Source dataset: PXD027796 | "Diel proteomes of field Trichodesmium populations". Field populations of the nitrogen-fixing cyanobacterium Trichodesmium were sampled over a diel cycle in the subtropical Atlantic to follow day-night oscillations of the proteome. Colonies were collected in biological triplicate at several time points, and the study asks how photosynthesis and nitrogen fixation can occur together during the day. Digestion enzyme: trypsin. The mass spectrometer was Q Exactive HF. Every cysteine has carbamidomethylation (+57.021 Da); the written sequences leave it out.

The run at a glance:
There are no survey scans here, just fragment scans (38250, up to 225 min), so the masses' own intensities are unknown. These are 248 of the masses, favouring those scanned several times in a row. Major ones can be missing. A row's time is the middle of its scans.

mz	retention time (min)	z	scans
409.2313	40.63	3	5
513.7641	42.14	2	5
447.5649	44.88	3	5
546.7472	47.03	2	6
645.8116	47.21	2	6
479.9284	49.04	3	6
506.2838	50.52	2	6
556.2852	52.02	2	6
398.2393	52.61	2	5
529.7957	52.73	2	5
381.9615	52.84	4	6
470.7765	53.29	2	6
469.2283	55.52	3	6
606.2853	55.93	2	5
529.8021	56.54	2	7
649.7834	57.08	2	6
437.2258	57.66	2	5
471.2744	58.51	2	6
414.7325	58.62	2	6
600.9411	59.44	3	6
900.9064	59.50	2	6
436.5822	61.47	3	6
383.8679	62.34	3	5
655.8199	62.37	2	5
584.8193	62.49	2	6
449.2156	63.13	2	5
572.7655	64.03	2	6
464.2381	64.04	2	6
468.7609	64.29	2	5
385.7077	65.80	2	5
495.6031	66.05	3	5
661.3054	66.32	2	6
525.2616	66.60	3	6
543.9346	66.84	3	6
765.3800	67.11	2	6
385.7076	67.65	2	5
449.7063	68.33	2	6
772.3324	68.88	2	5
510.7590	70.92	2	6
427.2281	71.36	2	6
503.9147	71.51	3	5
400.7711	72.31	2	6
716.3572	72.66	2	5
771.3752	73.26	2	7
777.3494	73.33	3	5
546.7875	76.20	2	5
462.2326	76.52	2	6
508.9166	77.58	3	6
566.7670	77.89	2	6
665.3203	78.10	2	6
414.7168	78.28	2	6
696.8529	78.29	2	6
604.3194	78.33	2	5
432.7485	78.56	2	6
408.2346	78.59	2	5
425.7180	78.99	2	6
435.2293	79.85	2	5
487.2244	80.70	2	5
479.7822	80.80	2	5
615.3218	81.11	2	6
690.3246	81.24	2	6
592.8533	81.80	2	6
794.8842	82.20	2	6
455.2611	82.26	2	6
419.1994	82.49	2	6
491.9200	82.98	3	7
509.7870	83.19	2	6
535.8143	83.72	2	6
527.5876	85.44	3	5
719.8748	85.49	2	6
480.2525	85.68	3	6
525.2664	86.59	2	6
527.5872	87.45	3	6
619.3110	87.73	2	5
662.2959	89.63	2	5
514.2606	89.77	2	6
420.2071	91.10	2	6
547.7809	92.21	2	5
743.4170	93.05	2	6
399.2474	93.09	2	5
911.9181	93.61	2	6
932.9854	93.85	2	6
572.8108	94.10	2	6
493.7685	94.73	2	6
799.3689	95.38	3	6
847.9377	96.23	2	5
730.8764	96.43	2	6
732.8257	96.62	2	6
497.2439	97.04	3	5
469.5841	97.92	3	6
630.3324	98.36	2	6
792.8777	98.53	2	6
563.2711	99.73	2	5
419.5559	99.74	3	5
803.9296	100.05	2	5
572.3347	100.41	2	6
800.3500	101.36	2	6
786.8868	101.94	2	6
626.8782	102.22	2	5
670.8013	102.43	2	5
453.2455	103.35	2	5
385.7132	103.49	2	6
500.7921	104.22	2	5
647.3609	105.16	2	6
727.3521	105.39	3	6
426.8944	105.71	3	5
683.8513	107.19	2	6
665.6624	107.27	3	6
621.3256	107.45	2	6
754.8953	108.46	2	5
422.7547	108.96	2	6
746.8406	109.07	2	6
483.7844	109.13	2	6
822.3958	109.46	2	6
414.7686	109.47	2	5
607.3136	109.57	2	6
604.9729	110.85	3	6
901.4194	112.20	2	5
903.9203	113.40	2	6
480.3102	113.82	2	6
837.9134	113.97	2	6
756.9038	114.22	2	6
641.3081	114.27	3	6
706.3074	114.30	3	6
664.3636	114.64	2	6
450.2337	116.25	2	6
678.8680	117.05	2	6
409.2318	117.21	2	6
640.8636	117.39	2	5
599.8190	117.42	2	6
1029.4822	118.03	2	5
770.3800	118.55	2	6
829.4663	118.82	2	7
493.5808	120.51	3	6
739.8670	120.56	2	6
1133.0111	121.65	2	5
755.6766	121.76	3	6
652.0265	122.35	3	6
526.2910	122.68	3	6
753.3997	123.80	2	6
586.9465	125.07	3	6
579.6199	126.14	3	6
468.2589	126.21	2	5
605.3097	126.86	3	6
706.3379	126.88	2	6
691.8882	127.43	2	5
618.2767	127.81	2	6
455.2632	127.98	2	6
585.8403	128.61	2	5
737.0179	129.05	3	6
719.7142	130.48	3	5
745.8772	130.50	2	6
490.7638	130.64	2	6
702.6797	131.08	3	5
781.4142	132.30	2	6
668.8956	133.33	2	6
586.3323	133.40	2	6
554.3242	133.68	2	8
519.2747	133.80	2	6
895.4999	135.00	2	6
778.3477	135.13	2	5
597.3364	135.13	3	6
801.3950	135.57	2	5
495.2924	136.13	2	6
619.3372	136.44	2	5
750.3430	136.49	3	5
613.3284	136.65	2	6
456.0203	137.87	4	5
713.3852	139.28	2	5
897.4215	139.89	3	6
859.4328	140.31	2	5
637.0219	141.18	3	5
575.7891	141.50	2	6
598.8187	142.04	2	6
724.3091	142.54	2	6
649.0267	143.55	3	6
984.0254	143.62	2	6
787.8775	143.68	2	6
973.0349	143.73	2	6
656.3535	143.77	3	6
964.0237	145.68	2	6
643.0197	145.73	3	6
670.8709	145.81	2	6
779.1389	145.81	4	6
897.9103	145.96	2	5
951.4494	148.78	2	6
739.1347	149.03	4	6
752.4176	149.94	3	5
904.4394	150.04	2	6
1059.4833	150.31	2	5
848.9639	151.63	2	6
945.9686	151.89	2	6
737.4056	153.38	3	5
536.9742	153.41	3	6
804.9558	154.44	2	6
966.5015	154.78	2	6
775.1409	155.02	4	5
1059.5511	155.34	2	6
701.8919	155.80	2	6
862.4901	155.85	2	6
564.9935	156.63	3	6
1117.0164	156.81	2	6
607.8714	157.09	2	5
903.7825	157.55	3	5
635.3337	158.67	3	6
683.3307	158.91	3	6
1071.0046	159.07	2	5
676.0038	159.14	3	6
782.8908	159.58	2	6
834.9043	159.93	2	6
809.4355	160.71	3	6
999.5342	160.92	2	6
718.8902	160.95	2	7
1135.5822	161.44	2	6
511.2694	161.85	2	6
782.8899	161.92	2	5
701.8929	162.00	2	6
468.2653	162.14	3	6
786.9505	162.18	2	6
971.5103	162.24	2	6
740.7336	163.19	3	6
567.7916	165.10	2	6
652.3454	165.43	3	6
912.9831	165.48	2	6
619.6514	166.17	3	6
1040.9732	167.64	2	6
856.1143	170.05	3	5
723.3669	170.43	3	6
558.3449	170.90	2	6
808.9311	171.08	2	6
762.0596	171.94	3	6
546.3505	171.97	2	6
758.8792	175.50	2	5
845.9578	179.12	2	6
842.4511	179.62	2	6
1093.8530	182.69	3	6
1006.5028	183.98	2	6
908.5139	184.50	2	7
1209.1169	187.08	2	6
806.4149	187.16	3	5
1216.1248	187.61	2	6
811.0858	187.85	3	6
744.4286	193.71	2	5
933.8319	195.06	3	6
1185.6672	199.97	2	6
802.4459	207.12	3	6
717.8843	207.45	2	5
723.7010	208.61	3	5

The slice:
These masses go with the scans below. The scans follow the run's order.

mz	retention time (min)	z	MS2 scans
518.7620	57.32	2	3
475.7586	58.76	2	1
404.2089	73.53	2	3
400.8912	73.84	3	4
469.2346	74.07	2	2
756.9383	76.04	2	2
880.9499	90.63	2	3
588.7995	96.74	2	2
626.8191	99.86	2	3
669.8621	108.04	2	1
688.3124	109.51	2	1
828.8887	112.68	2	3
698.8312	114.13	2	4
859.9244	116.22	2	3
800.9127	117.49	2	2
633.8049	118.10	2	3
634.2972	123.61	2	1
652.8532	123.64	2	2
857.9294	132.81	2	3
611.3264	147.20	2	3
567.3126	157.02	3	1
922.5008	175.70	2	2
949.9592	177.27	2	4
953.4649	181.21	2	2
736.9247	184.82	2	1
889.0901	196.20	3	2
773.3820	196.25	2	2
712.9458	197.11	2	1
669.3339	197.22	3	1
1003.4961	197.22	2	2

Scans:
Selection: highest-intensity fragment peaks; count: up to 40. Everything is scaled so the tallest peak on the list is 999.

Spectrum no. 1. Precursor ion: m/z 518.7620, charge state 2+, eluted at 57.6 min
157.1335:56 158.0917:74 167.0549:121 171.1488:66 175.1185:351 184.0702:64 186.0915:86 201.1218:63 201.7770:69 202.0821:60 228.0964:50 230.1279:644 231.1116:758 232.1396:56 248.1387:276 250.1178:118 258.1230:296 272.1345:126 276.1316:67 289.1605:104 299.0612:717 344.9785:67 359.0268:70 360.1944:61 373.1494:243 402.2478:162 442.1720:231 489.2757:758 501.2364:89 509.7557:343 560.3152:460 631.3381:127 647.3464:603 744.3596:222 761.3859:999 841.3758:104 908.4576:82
Interpreted peaks: y1-NH3 at 158.0917; y1 at 175.1185; NS-H2O internal at 184.0702; SL internal at 201.1218; NS internal at 202.0821; a2 at 248.1387; b2-H2O at 258.1230; y2-NH3 at 272.1345; b2 at 276.1316; y2 at 289.1605; b3-NH3 at 373.1494; y3 at 402.2478; y4 at 489.2757; prec-H2O++ at 509.7557; y5 at 560.3152; y6 at 647.3464; y7-NH3 at 744.3596; y7 at 761.3859; y8 at 908.4576
Proposed peptide: QFNSASLNR
Match probability: 99%
Alternatives: nothing close

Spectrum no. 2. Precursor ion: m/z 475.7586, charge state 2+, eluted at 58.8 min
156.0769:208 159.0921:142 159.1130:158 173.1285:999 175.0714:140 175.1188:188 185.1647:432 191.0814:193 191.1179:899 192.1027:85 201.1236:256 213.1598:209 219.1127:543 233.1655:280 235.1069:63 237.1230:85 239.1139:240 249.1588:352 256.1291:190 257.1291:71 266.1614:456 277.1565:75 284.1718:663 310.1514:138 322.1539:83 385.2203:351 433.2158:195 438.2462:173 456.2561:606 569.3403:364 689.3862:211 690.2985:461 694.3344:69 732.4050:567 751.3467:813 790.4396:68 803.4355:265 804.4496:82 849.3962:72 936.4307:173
Interpreted peaks: a2 at 191.1179; b2 at 219.1127; y2-H2O at 266.1614; y2 at 284.1718; ATH internal at 310.1514; y3 at 385.2203; y4-H2O at 438.2462; y4 at 456.2561; y5 at 569.3403; y6 at 732.4050; y7 at 803.4355
Proposed peptide: FAYIATHK
Match probability: 99%
Alternatives: nothing close

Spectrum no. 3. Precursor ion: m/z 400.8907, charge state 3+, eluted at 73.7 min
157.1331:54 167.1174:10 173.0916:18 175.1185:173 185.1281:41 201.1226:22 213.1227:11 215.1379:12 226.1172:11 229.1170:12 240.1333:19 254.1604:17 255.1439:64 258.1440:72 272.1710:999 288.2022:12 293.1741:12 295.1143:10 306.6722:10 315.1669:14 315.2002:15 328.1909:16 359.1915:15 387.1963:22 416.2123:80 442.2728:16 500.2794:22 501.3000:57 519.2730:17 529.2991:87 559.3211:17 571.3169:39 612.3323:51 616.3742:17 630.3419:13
Interpreted peaks: AL-CO internal at 157.1331; TA internal at 173.0916; y1 at 175.1185; AL internal at 185.1281; LD-CO internal at 201.1226; IT internal at 215.1379; LD internal at 229.1170; b2-H2O at 240.1333; y2-H2O at 254.1604; y2-NH3 at 255.1439; b2 at 258.1440; y2 at 272.1710; b6-H2O++ at 306.6722; b3 at 359.1915; y3 at 387.1963; b4 at 416.2123; y4 at 500.2794; a5 at 501.3000; b5 at 529.2991; y5 at 571.3169; b6-H2O at 612.3323; b6 at 630.3419
Proposed peptide: KETGITALDPR
Match probability: 99%
Alternatives: nothing close

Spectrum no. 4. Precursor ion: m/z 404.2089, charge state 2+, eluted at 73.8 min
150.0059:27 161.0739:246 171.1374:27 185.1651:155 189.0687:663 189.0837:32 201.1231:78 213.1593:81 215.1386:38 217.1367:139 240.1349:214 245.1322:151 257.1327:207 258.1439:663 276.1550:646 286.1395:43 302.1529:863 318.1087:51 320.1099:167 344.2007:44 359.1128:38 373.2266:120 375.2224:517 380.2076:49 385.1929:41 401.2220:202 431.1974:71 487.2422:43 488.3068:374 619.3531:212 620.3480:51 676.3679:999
Interpreted peaks: nothing assigned
Proposed peptide: unknown

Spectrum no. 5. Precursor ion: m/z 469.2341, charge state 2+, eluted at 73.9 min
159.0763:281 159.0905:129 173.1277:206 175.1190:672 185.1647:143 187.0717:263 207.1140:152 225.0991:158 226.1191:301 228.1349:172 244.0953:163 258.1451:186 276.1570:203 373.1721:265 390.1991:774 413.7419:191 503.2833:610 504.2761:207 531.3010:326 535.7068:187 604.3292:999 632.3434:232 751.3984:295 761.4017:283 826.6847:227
Interpreted peaks: a2 at 159.0763; b2 at 187.0717; LN internal at 228.1349; NE internal at 244.0953; y2-H2O at 258.1451; y2 at 276.1570; y3-NH3 at 373.1721; y3 at 390.1991; y4 at 503.2833; y5 at 604.3292; y6 at 751.3984
Proposed peptide: ADFTLNEK
Match probability: 99%
Alternatives: nothing close

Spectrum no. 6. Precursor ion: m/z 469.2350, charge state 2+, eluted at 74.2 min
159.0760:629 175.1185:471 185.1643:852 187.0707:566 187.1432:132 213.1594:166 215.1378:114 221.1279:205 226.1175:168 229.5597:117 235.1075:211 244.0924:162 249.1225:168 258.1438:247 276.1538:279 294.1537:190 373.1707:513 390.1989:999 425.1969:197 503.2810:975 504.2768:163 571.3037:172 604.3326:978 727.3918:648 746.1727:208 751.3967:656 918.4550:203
Same precursor as scan 5 and at about the same time. Shared peaks include that scan's b2, y2, y3, y4, y5 and y6.
Interpreted peaks: a2 at 159.0760; b2 at 187.0707; TL-CO internal at 187.1432; TL internal at 215.1378; FT-CO internal at 221.1279; NE internal at 244.0924; FT internal at 249.1225; y2-H2O at 258.1438; y2 at 276.1538; y5-NH3++ at 294.1537; y3-NH3 at 373.1707; y3 at 390.1989; y7-NH3++ at 425.1969; y4 at 503.2810; y5 at 604.3326; y6 at 751.3967
Proposed peptide: ADFTLNEK
Match probability: 99%
Alternatives: nothing close

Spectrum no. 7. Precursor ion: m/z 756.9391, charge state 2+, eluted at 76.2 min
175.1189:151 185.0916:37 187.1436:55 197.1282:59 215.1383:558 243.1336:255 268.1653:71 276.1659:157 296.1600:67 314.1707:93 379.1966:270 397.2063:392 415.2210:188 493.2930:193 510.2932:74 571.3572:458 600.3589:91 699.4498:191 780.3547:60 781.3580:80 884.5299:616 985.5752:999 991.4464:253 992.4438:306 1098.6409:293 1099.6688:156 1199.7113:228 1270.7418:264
Interpreted peaks: y1 at 175.1189; PV internal at 197.1282; a2 at 215.1383; b2 at 243.1336; y2 at 276.1659; b3-H2O at 296.1600; b3 at 314.1707; b4-H2O at 397.2063; b4 at 415.2210; y9++ at 493.2930; b5-H2O at 510.2932; y5 at 571.3572; y11++ at 600.3589; y6 at 699.4498; y8 at 884.5299; y9 at 985.5752; y11 at 1199.7113; y12 at 1270.7418
Proposed peptide: EIATITGQKPVVTR
Match probability: 90%
Alternatives: ELATITGQKPVVTR (confidence 10%)
These differ only by I and L, which have the same mass.

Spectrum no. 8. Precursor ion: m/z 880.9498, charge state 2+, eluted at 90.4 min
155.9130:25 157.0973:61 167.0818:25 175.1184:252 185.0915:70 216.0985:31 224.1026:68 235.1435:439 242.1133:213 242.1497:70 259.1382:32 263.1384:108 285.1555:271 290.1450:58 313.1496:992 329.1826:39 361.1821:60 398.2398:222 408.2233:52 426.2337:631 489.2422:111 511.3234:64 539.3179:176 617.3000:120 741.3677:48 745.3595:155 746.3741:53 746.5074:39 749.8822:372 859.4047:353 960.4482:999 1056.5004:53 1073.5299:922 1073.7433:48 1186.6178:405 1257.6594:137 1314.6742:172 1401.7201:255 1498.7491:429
Interpreted peaks: PS-CO internal at 157.0973; PS-H2O internal at 167.0818; y1 at 175.1184; PS internal at 185.0915; TN internal at 216.0985; PSG-H2O internal at 224.1026; a2 at 235.1435; PSG internal at 242.1133; GAI internal at 242.1497; b2 at 263.1384; y2 at 290.1450; PSGA internal at 313.1496; ITN internal at 329.1826; y3 at 361.1821; PSGAI internal at 426.2337; y4 at 489.2422; PSGAII internal at 539.3179; y5 at 617.3000; y14-NH3++ at 741.3677; y6 at 745.3595; y14++ at 749.8822; y7 at 859.4047; y8 at 960.4482; y9-NH3 at 1056.5004; y9 at 1073.5299; y10 at 1186.6178; y11 at 1257.6594; y12 at 1314.6742; y13 at 1401.7201; y14 at 1498.7491
Proposed peptide: YVPSGAIITNQQQADR
Match probability: 99%
Alternatives: nothing close

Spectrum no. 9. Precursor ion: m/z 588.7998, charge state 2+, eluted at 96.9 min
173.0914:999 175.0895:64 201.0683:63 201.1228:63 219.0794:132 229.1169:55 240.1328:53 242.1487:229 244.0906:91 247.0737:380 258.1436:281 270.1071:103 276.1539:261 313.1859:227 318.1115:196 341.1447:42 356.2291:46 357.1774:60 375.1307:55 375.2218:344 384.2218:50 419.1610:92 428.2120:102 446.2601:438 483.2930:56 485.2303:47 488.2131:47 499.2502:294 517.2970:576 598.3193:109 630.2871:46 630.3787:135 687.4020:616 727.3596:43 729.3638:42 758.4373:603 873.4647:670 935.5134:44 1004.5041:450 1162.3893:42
Interpreted peaks: b2 at 173.0914; VE-CO internal at 201.1228; MD-CO internal at 219.0794; VE internal at 229.1169; AGI internal at 242.1487; DAG internal at 244.0906; MD internal at 247.0737; y2-H2O at 258.1436; y2 at 276.1539; AGIA internal at 313.1859; AMD internal at 318.1115; DAGI internal at 357.1774; MDAG internal at 375.1307; y3 at 375.2218; b4 at 419.1610; y4 at 446.2601; y5 at 517.2970; y6 at 630.3787; y7 at 687.4020; y8 at 758.4373; y9 at 873.4647; y10 at 1004.5041
Proposed peptide: TAMDAGIAAVEK
Match probability: 99%
Alternatives: nothing close

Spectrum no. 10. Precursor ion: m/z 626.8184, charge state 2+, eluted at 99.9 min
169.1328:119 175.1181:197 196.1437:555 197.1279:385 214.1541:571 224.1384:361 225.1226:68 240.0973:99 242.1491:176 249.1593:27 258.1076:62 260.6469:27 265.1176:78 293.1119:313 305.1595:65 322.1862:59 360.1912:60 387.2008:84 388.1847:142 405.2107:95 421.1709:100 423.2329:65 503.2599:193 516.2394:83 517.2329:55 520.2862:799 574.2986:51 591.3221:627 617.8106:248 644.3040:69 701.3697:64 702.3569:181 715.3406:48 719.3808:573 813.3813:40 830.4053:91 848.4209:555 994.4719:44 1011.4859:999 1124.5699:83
Interpreted peaks: y1 at 175.1181; a2 at 214.1541; b2-H2O at 224.1384; b2-NH3 at 225.1226; EQ-H2O internal at 240.0973; b2 at 242.1491; EQ internal at 258.1076; YE-CO internal at 265.1176; YE internal at 293.1119; y2-NH3 at 305.1595; y2 at 322.1862; y6++ at 360.1912; b3-H2O at 387.2008; b3-NH3 at 388.1847; b3 at 405.2107; YEQ internal at 421.1709; y3 at 423.2329; y4-NH3 at 503.2599; b4-H2O at 516.2394; b4-NH3 at 517.2329; y4 at 520.2862; y5-NH3 at 574.2986; y5 at 591.3221; prec-H2O++ at 617.8106; b5-H2O at 644.3040; y6-H2O at 701.3697; y6-NH3 at 702.3569; b6-H2O at 715.3406; y6 at 719.3808; b7-NH3 at 813.3813; b7 at 830.4053; y7 at 848.4209; y8 at 1011.4859; y9 at 1124.5699
Proposed peptide: QLYEQAPTFR
Match probability: 99%
Alternatives: nothing close

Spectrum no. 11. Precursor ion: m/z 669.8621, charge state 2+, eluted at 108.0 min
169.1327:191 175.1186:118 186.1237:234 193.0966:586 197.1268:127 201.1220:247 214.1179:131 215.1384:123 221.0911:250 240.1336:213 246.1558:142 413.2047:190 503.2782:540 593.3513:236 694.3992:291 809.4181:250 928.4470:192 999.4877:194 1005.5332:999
Interpreted peaks: PV-CO internal at 169.1327; y1 at 175.1186; a2 at 193.0966; PV internal at 197.1268; b2 at 221.0911; y2 at 246.1558; PVDT internal at 413.2047; y9++ at 503.2782; y5 at 593.3513; y6 at 694.3992; y7 at 809.4181; y9 at 1005.5332
Proposed peptide: GYLPVDTPHIAR
Match probability: 99%
Alternatives: nothing close

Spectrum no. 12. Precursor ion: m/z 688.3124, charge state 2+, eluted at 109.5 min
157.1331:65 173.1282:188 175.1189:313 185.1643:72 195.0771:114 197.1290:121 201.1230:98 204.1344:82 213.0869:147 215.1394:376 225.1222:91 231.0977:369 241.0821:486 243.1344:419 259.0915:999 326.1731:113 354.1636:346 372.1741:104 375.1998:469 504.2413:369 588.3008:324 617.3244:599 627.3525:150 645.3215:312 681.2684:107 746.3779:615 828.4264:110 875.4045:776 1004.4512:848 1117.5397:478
Interpreted peaks: y1 at 175.1189; EL-CO internal at 215.1394; EL-H2O internal at 225.1222; a2 at 231.0977; b2-H2O at 241.0821; EL internal at 243.1344; b2 at 259.0915; b3-H2O at 354.1636; b3 at 372.1741; y3 at 375.1998; y4 at 504.2413; y5 at 617.3244; y6 at 746.3779; y7 at 875.4045; y8 at 1004.4512; y9 at 1117.5397
Proposed peptide: EELEEELEAER
Match probability: 99%
Alternatives: nothing close

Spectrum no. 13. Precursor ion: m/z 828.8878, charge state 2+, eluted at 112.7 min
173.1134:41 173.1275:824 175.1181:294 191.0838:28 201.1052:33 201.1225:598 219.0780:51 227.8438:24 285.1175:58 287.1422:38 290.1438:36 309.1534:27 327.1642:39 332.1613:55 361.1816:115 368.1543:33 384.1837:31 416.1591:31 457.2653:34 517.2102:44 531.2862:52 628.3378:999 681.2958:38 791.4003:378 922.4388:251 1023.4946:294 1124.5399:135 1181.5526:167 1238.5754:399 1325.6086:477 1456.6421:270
Interpreted peaks: a2 at 173.1275; y1 at 175.1181; MS-CO internal at 191.0838; b2 at 201.1225; MS internal at 219.0780; y2 at 290.1438; b3 at 332.1613; y3 at 361.1816; y5 at 531.2862; y6 at 628.3378; y7 at 791.4003; y8 at 922.4388; y9 at 1023.4946; y10 at 1124.5399; y11 at 1181.5526; y12 at 1238.5754; y13 at 1325.6086; y14 at 1456.6421
Proposed peptide: TVMSGGTTMYPGIADR
Match probability: 99%
Alternatives: nothing close

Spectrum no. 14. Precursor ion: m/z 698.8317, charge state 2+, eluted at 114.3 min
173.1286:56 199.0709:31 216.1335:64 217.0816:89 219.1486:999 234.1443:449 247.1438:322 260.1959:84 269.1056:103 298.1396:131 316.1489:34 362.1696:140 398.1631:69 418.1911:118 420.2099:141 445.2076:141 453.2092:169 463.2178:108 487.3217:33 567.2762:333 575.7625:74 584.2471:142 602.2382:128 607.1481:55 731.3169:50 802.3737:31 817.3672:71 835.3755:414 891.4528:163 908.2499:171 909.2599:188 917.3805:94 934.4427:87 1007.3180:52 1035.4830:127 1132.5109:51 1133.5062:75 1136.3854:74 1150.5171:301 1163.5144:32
Interpreted peaks: DT-H2O internal at 199.0709; y2-H2O at 216.1335; DT internal at 217.0816; a2 at 219.1486; y2 at 234.1443; b2 at 247.1438; HM internal at 269.1056; VDT-H2O internal at 298.1396; VDT internal at 316.1489; b3 at 362.1696; y7++ at 418.1911; y4 at 420.2099; b4-H2O at 445.2076; DTVH internal at 453.2092; b4 at 463.2178; y5 at 567.2762; y10++ at 575.7625; y7-H2O at 817.3672; y7 at 835.3755; y8 at 934.4427; y9 at 1035.4830; y10-H2O at 1132.5109; y10 at 1150.5171; b10 at 1163.5144
Proposed peptide: FVDTVHMFGESK
Match probability: 99%
Alternatives: nothing close

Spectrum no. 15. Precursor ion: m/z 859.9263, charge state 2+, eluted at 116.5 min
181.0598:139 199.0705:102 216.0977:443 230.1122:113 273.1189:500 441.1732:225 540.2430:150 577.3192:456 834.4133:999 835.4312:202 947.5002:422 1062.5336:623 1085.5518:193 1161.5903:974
Interpreted peaks: b2-NH3 at 199.0705; b2 at 216.0977; b3 at 273.1189; b5-H2O at 441.1732; b6-H2O at 540.2430; y5 at 577.3192; y8 at 834.4133; y9 at 947.5002; y10 at 1062.5336; y11 at 1161.5903
Proposed peptide: SQGADVVDIGAESTLEK
Match probability: 90%
Alternatives: nothing close

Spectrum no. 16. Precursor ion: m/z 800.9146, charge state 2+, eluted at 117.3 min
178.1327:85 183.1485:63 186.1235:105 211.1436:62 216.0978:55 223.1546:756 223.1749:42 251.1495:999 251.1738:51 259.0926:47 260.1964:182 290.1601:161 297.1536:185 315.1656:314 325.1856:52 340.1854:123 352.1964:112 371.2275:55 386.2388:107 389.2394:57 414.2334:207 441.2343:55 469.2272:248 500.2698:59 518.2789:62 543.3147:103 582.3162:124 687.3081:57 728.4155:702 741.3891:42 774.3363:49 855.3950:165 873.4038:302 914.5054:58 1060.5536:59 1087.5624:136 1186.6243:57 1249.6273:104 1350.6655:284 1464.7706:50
Interpreted peaks: PI-CO internal at 183.1485; PI internal at 211.1436; a2 at 223.1546; b2 at 251.1495; EE internal at 259.0926; y2 at 260.1964; PIE internal at 340.1854; b3 at 352.1964; y3-H2O at 371.2275; y3 at 389.2394; PIEE internal at 469.2272; y4-H2O at 500.2698; y4 at 518.2789; b6 at 687.3081; y6 at 728.4155; b7 at 774.3363; b8-H2O at 855.3950; b8 at 873.4038; y8 at 914.5054; y11 at 1249.6273; y12 at 1350.6655
Proposed peptide: HLTGYDSVPIEEIK
Match probability: 99%
Alternatives: nothing close

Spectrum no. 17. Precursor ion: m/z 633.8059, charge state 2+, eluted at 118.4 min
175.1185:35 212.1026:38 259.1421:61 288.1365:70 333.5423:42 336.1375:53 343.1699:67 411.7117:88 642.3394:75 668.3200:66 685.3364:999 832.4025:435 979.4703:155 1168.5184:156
Interpreted peaks: y1 at 175.1185; PN internal at 212.1026; b3 at 288.1365; GMF internal at 336.1375; y6++ at 343.1699; y6 at 685.3364; y7 at 832.4025; y8 at 979.4703
Proposed peptide: VGMFFPNQNGR
Match probability: 90%
Alternatives: nothing close

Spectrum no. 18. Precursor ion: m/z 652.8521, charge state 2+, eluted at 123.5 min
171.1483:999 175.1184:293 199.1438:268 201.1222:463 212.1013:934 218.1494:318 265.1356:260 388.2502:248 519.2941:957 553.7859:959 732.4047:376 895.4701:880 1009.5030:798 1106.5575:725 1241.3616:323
Interpreted peaks: a2 at 171.1483; b2 at 199.1438; y2-NH3 at 201.1222; PN internal at 212.1013; y2 at 218.1494; y4 at 388.2502; y5 at 519.2941; y10++ at 553.7859; y7 at 732.4047; y8 at 895.4701; y9 at 1009.5030; y10 at 1106.5575
Proposed peptide: VVPNYNVMGIAK
Match probability: 99%
Alternatives: nothing close

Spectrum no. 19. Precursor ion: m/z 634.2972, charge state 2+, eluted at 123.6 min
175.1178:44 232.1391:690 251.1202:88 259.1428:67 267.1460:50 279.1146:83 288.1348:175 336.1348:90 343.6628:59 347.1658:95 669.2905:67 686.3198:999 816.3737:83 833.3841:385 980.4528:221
Compared with scan 17, this peptide measures about 0.98 Da heavier. Recurring here: that scan's b3 and y1. Moved by the same mass, divided by the ion's charge: scan 17's y6 to 686.3198, y6++ to 343.6628, y7 to 833.3841, y8 to 980.4528.
Interpreted peaks: y1 at 175.1178; y2 at 232.1391; MF-CO internal at 251.1202; MF internal at 279.1146; b3 at 288.1348; GMF internal at 336.1348; y6++ at 343.6628; y3 at 347.1658; y6-NH3 at 669.2905; y6 at 686.3198; y7 at 833.3841; y8 at 980.4528
Proposed peptide: VGMFFPNQN[Deamidated]GR
Match probability: 99%
Alternatives: nothing close

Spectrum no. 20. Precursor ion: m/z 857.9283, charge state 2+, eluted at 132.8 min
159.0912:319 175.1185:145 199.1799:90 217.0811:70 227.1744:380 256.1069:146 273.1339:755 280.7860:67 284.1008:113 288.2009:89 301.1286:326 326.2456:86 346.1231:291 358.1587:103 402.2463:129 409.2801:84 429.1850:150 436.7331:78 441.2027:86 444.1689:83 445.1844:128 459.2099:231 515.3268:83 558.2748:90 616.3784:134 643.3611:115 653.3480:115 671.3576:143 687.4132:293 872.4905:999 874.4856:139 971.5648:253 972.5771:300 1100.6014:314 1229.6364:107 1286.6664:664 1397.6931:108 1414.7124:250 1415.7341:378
Interpreted peaks: imm. W at 159.0912; y1 at 175.1185; a2 at 273.1339; b2-NH3 at 284.1008; y2 at 288.2009; b2 at 301.1286; EEV internal at 358.1587; y3 at 402.2463; b3 at 429.1850; QGEE internal at 444.1689; y4 at 515.3268; y5 at 616.3784; y6 at 687.4132; y8 at 872.4905; y9 at 971.5648; y10 at 1100.6014; y11 at 1229.6364; y12 at 1286.6664; y13-NH3 at 1397.6931; y13 at 1414.7124
Proposed peptide: NWQGEEVGQATLNLR
Match probability: 99%
Alternatives: nothing close

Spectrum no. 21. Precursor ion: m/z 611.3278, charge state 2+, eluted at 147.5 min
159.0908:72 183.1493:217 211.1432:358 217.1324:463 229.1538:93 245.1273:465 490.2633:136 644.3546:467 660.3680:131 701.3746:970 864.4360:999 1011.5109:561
Interpreted peaks: a2 at 183.1493; b2 at 211.1432; PF-CO internal at 217.1324; PF internal at 245.1273; y6 at 644.3546; y7 at 701.3746; y8 at 864.4360; y9 at 1011.5109
Proposed peptide: LPFYGPMAAVR
Match probability: 85%
Alternatives: IPFYGPMAAVR (confidence 5%)
These differ only by I and L, which have the same mass.

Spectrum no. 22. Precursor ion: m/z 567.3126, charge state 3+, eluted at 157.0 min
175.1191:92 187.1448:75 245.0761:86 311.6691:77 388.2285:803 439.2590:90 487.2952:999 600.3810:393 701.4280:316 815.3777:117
Interpreted peaks: y1 at 175.1191; b2 at 245.0761; y3 at 388.2285; y4 at 487.2952; y5 at 600.3810; y6 at 701.4280; b7 at 815.3777
Proposed peptide: EDIEKEALATLVVNR
Match probability: 99%
Alternatives: nothing close

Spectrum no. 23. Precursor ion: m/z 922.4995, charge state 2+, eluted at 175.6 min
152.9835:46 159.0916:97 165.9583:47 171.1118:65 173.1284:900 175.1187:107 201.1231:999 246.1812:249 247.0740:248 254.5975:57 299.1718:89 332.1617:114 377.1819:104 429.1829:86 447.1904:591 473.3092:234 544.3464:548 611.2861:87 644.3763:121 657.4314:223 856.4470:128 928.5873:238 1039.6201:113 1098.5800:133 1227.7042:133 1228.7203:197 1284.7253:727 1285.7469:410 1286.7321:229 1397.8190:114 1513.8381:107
Interpreted peaks: IG internal at 171.1118; a2 at 173.1284; b2 at 201.1231; y2 at 246.1812; MD internal at 247.0740; IAN internal at 299.1718; b3 at 332.1617; b4-H2O at 429.1829; b4 at 447.1904; y4 at 473.3092; y5 at 544.3464; y6 at 657.4314; y9 at 928.5873; y10-NH3 at 1039.6201; y12 at 1227.7042; y13 at 1284.7253; y14 at 1397.8190
Proposed peptide: TVMDIGGNQGTLIANIVK
Match probability: 99%
Alternatives: nothing close

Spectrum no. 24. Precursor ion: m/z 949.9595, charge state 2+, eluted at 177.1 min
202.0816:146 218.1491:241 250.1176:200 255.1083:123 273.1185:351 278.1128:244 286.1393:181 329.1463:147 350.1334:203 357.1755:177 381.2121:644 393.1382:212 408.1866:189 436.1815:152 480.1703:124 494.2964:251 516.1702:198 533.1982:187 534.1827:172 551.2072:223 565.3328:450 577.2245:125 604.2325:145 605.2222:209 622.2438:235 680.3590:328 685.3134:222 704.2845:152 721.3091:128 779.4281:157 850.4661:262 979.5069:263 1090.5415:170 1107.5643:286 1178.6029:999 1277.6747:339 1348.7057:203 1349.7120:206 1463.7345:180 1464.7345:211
Interpreted peaks: SN internal at 202.0816; y2 at 218.1491; NY-CO internal at 250.1176; b3-H2O at 255.1083; b3 at 273.1185; NY internal at 278.1128; DAV internal at 286.1393; AQE internal at 329.1463; YDA internal at 350.1334; DAVA internal at 357.1755; y3 at 381.2121; NYD internal at 393.1382; a4 at 408.1866; b4 at 436.1815; SNYD internal at 480.1703; y4 at 494.2964; b5-H2O at 533.1982; b5-NH3 at 534.1827; b5 at 551.2072; y5 at 565.3328; b6-H2O at 604.2325; b6-NH3 at 605.2222; b6 at 622.2438; y6 at 680.3590; b7-NH3 at 704.2845; b7 at 721.3091; y7 at 779.4281; y8 at 850.4661; y9 at 979.5069; y10-NH3 at 1090.5415; y10 at 1107.5643; y11 at 1178.6029; y12 at 1277.6747; y13 at 1348.7057; y13 M+1 at 1349.7120; y14 at 1463.7345; y14 M+1 at 1464.7345
Proposed peptide: ASNYDAVAQEAVDAIYAK
Match probability: 99%
Alternatives: nothing close

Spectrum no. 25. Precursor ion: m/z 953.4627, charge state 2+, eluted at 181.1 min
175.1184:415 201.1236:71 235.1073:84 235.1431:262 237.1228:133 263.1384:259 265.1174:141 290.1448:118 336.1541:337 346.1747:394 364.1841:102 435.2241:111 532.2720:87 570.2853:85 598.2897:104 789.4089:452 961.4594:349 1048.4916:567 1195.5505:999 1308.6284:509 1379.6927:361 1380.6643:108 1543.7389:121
Interpreted peaks: nothing assigned
Proposed peptide: unknown

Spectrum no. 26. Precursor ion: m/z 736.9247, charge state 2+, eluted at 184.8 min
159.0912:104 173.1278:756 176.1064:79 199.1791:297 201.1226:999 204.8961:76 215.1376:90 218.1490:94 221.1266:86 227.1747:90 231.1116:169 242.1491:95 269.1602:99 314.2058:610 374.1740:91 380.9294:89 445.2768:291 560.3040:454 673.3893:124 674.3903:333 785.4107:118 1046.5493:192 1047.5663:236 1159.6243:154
Interpreted peaks: a2 at 173.1278; II-CO internal at 199.1791; b2 at 201.1226; y2 at 218.1490; II internal at 227.1747; b3 at 314.2058; IME internal at 374.1740; y4 at 445.2768; y5 at 560.3040; y6 at 673.3893; y9 at 1046.5493; y10 at 1159.6243
Proposed peptide: TVIIMELIN[Deamidated]NIAK
Match probability: 50%
Alternatives: TVLIMELIN[Deamidated]NIAK (confidence 50%)
These differ only by I and L, which have the same mass.

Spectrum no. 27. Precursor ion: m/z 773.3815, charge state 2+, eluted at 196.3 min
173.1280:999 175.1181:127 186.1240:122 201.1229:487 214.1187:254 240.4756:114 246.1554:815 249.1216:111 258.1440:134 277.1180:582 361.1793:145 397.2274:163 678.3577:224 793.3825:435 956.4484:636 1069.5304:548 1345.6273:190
Interpreted peaks: a2 at 173.1280; y1 at 175.1181; b2 at 201.1229; y2 at 246.1554; FE-CO internal at 249.1216; FE internal at 277.1180; y3 at 361.1793; y6 at 678.3577; y7 at 793.3825; y8 at 956.4484; y9 at 1069.5304; y11 at 1345.6273
Proposed peptide: TVFELYDAFVDAR
Match probability: 99%
Alternatives: nothing close

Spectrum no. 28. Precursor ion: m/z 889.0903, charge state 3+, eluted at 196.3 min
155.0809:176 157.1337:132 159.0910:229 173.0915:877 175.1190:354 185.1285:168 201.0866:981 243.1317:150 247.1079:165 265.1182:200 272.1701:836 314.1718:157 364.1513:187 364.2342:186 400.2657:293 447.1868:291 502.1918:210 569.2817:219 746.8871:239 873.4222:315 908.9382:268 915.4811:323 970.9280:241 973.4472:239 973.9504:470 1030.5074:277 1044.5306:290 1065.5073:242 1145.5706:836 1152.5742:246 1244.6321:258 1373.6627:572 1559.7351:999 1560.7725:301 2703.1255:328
Interpreted peaks: AI-CO internal at 157.1337; imm. W at 159.0910; a2 at 173.0915; y1 at 175.1190; AI internal at 185.1285; b2 at 201.0866; IE internal at 243.1317; YT-H2O internal at 247.1079; YT internal at 265.1182; y2 at 272.1701; AIE internal at 314.1718; b3 at 364.1513; y3 at 400.2657; b4-H2O at 447.1868; WGEE internal at 502.1918; y14++ at 873.4222; y15++ at 908.9382; y7 at 915.4811; y16++ at 973.4472; y16++ M+1 at 973.9504; y8 at 1044.5306; y18++ at 1065.5073; y9 at 1145.5706; y10 at 1244.6321; y11 at 1373.6627; y13 at 1559.7351
Proposed peptide: AEYTAAIEAWGEEVTECLNQKPR
Match probability: 99%
Alternatives: nothing close

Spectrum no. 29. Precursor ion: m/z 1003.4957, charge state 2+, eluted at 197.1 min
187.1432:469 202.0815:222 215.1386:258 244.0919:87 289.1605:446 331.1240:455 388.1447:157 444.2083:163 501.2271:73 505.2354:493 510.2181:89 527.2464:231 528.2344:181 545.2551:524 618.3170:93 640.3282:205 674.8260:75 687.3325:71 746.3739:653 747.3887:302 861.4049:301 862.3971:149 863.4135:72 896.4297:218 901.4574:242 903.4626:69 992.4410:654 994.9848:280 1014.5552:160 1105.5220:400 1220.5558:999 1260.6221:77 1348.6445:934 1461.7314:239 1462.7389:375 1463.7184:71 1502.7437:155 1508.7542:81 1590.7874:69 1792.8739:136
Interpreted peaks: DQ internal at 244.0919; y3 at 289.1605; SEGG internal at 331.1240; DQIS internal at 444.2083; y5 at 505.2354; b5-H2O at 527.2464; b5-NH3 at 528.2344; b5 at 545.2551; y6 at 618.3170; b6-H2O at 640.3282; y12++ at 674.8260; y7 at 746.3739; y8 at 861.4049; b8 at 901.4574; y9 at 992.4410; prec-NH3++ at 994.9848; b9 at 1014.5552; y10 at 1105.5220; y11 at 1220.5558; b11 at 1260.6221; y12 at 1348.6445; y13 at 1461.7314; y13 M+1 at 1462.7389; y14 at 1590.7874
Proposed peptide: NLSTEIKDIMDQISEGGR
Match probability: 99%
Alternatives: nothing close

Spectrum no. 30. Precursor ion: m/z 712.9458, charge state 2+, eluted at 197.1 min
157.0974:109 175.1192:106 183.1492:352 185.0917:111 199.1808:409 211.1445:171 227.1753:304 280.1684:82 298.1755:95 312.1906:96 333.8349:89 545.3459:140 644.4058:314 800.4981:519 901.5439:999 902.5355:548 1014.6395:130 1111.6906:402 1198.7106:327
Interpreted peaks: GV internal at 157.0974; y1 at 175.1192; PI-CO internal at 183.1492; SP internal at 185.0917; a2 at 199.1808; PI internal at 211.1445; b2 at 227.1753; ISP internal at 298.1755; PIT internal at 312.1906; y5 at 545.3459; y6 at 644.4058; y8 at 800.4981; y9 at 901.5439; y10 at 1014.6395; y11 at 1111.6906; y12 at 1198.7106
Proposed peptide: LISPITGVVSALVR
Match probability: 99%
Alternatives: nothing close

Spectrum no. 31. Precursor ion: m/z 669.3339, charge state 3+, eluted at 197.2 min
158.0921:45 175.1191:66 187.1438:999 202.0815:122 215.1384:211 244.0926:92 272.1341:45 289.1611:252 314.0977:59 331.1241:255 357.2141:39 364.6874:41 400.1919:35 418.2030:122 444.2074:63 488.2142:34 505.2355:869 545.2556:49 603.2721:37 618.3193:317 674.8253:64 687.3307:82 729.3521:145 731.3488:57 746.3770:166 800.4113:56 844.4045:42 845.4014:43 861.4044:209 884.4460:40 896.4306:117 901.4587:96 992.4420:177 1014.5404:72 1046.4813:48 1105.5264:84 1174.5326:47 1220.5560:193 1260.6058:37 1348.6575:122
Same neutral mass as scan 29, at another charge and at about the same time. Shared peaks include scan 29's y6, y7, y8, y9, y10, y11, y12 and y12++.
Interpreted peaks: y1-NH3 at 158.0921; y1 at 175.1191; DQ internal at 244.0926; y3-NH3 at 272.1341; y3 at 289.1611; SEGG internal at 331.1241; IKD internal at 357.2141; y7-H2O++ at 364.6874; y4-H2O at 400.1919; y4 at 418.2030; DQIS internal at 444.2074; IMDQ internal at 488.2142; y5 at 505.2355; b5 at 545.2556; y6 at 618.3193; y12++ at 674.8253; y7-NH3 at 729.3521; y7 at 746.3770; y8 at 861.4044; b8 at 901.4587; y9 at 992.4420; b9 at 1014.5404; y10 at 1105.5264; y11 at 1220.5560; b11 at 1260.6058; y12 at 1348.6575
Proposed peptide: NLSTEIKDIMDQISEGGR
Match probability: 98%
Alternatives: nothing close

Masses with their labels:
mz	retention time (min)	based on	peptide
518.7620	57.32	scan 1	QFNSASLNR
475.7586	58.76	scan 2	FAYIATHK
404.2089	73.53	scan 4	no label
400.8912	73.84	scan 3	KETGITALDPR
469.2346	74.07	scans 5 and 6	ADFTLNEK
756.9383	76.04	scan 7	EIATITGQKPVVTR
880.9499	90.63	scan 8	YVPSGAIITNQQQADR
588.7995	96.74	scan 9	TAMDAGIAAVEK
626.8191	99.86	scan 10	QLYEQAPTFR
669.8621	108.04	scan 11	GYLPVDTPHIAR
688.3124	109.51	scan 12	EELEEELEAER
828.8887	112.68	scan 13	TVMSGGTTMYPGIADR
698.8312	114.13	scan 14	FVDTVHMFGESK
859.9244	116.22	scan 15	SQGADVVDIGAESTLEK
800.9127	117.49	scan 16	HLTGYDSVPIEEIK
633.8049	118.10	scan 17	VGMFFPNQNGR
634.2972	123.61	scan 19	VGMFFPNQN[Deamidated]GR
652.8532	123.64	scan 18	VVPNYNVMGIAK
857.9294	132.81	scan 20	NWQGEEVGQATLNLR
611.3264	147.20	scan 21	LPFYGPMAAVR
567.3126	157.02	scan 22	EDIEKEALATLVVNR
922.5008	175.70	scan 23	TVMDIGGNQGTLIANIVK
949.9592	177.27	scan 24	ASNYDAVAQEAVDAIYAK
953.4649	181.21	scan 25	no label
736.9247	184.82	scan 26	TVIIMELIN[Deamidated]NIAK (I or L uncertain)
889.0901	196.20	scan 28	AEYTAAIEAWGEEVTECLNQKPR
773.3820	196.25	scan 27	TVFELYDAFVDAR
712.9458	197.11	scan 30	LISPITGVVSALVR
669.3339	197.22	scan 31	NLSTEIKDIMDQISEGGR
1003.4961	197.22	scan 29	NLSTEIKDIMDQISEGGR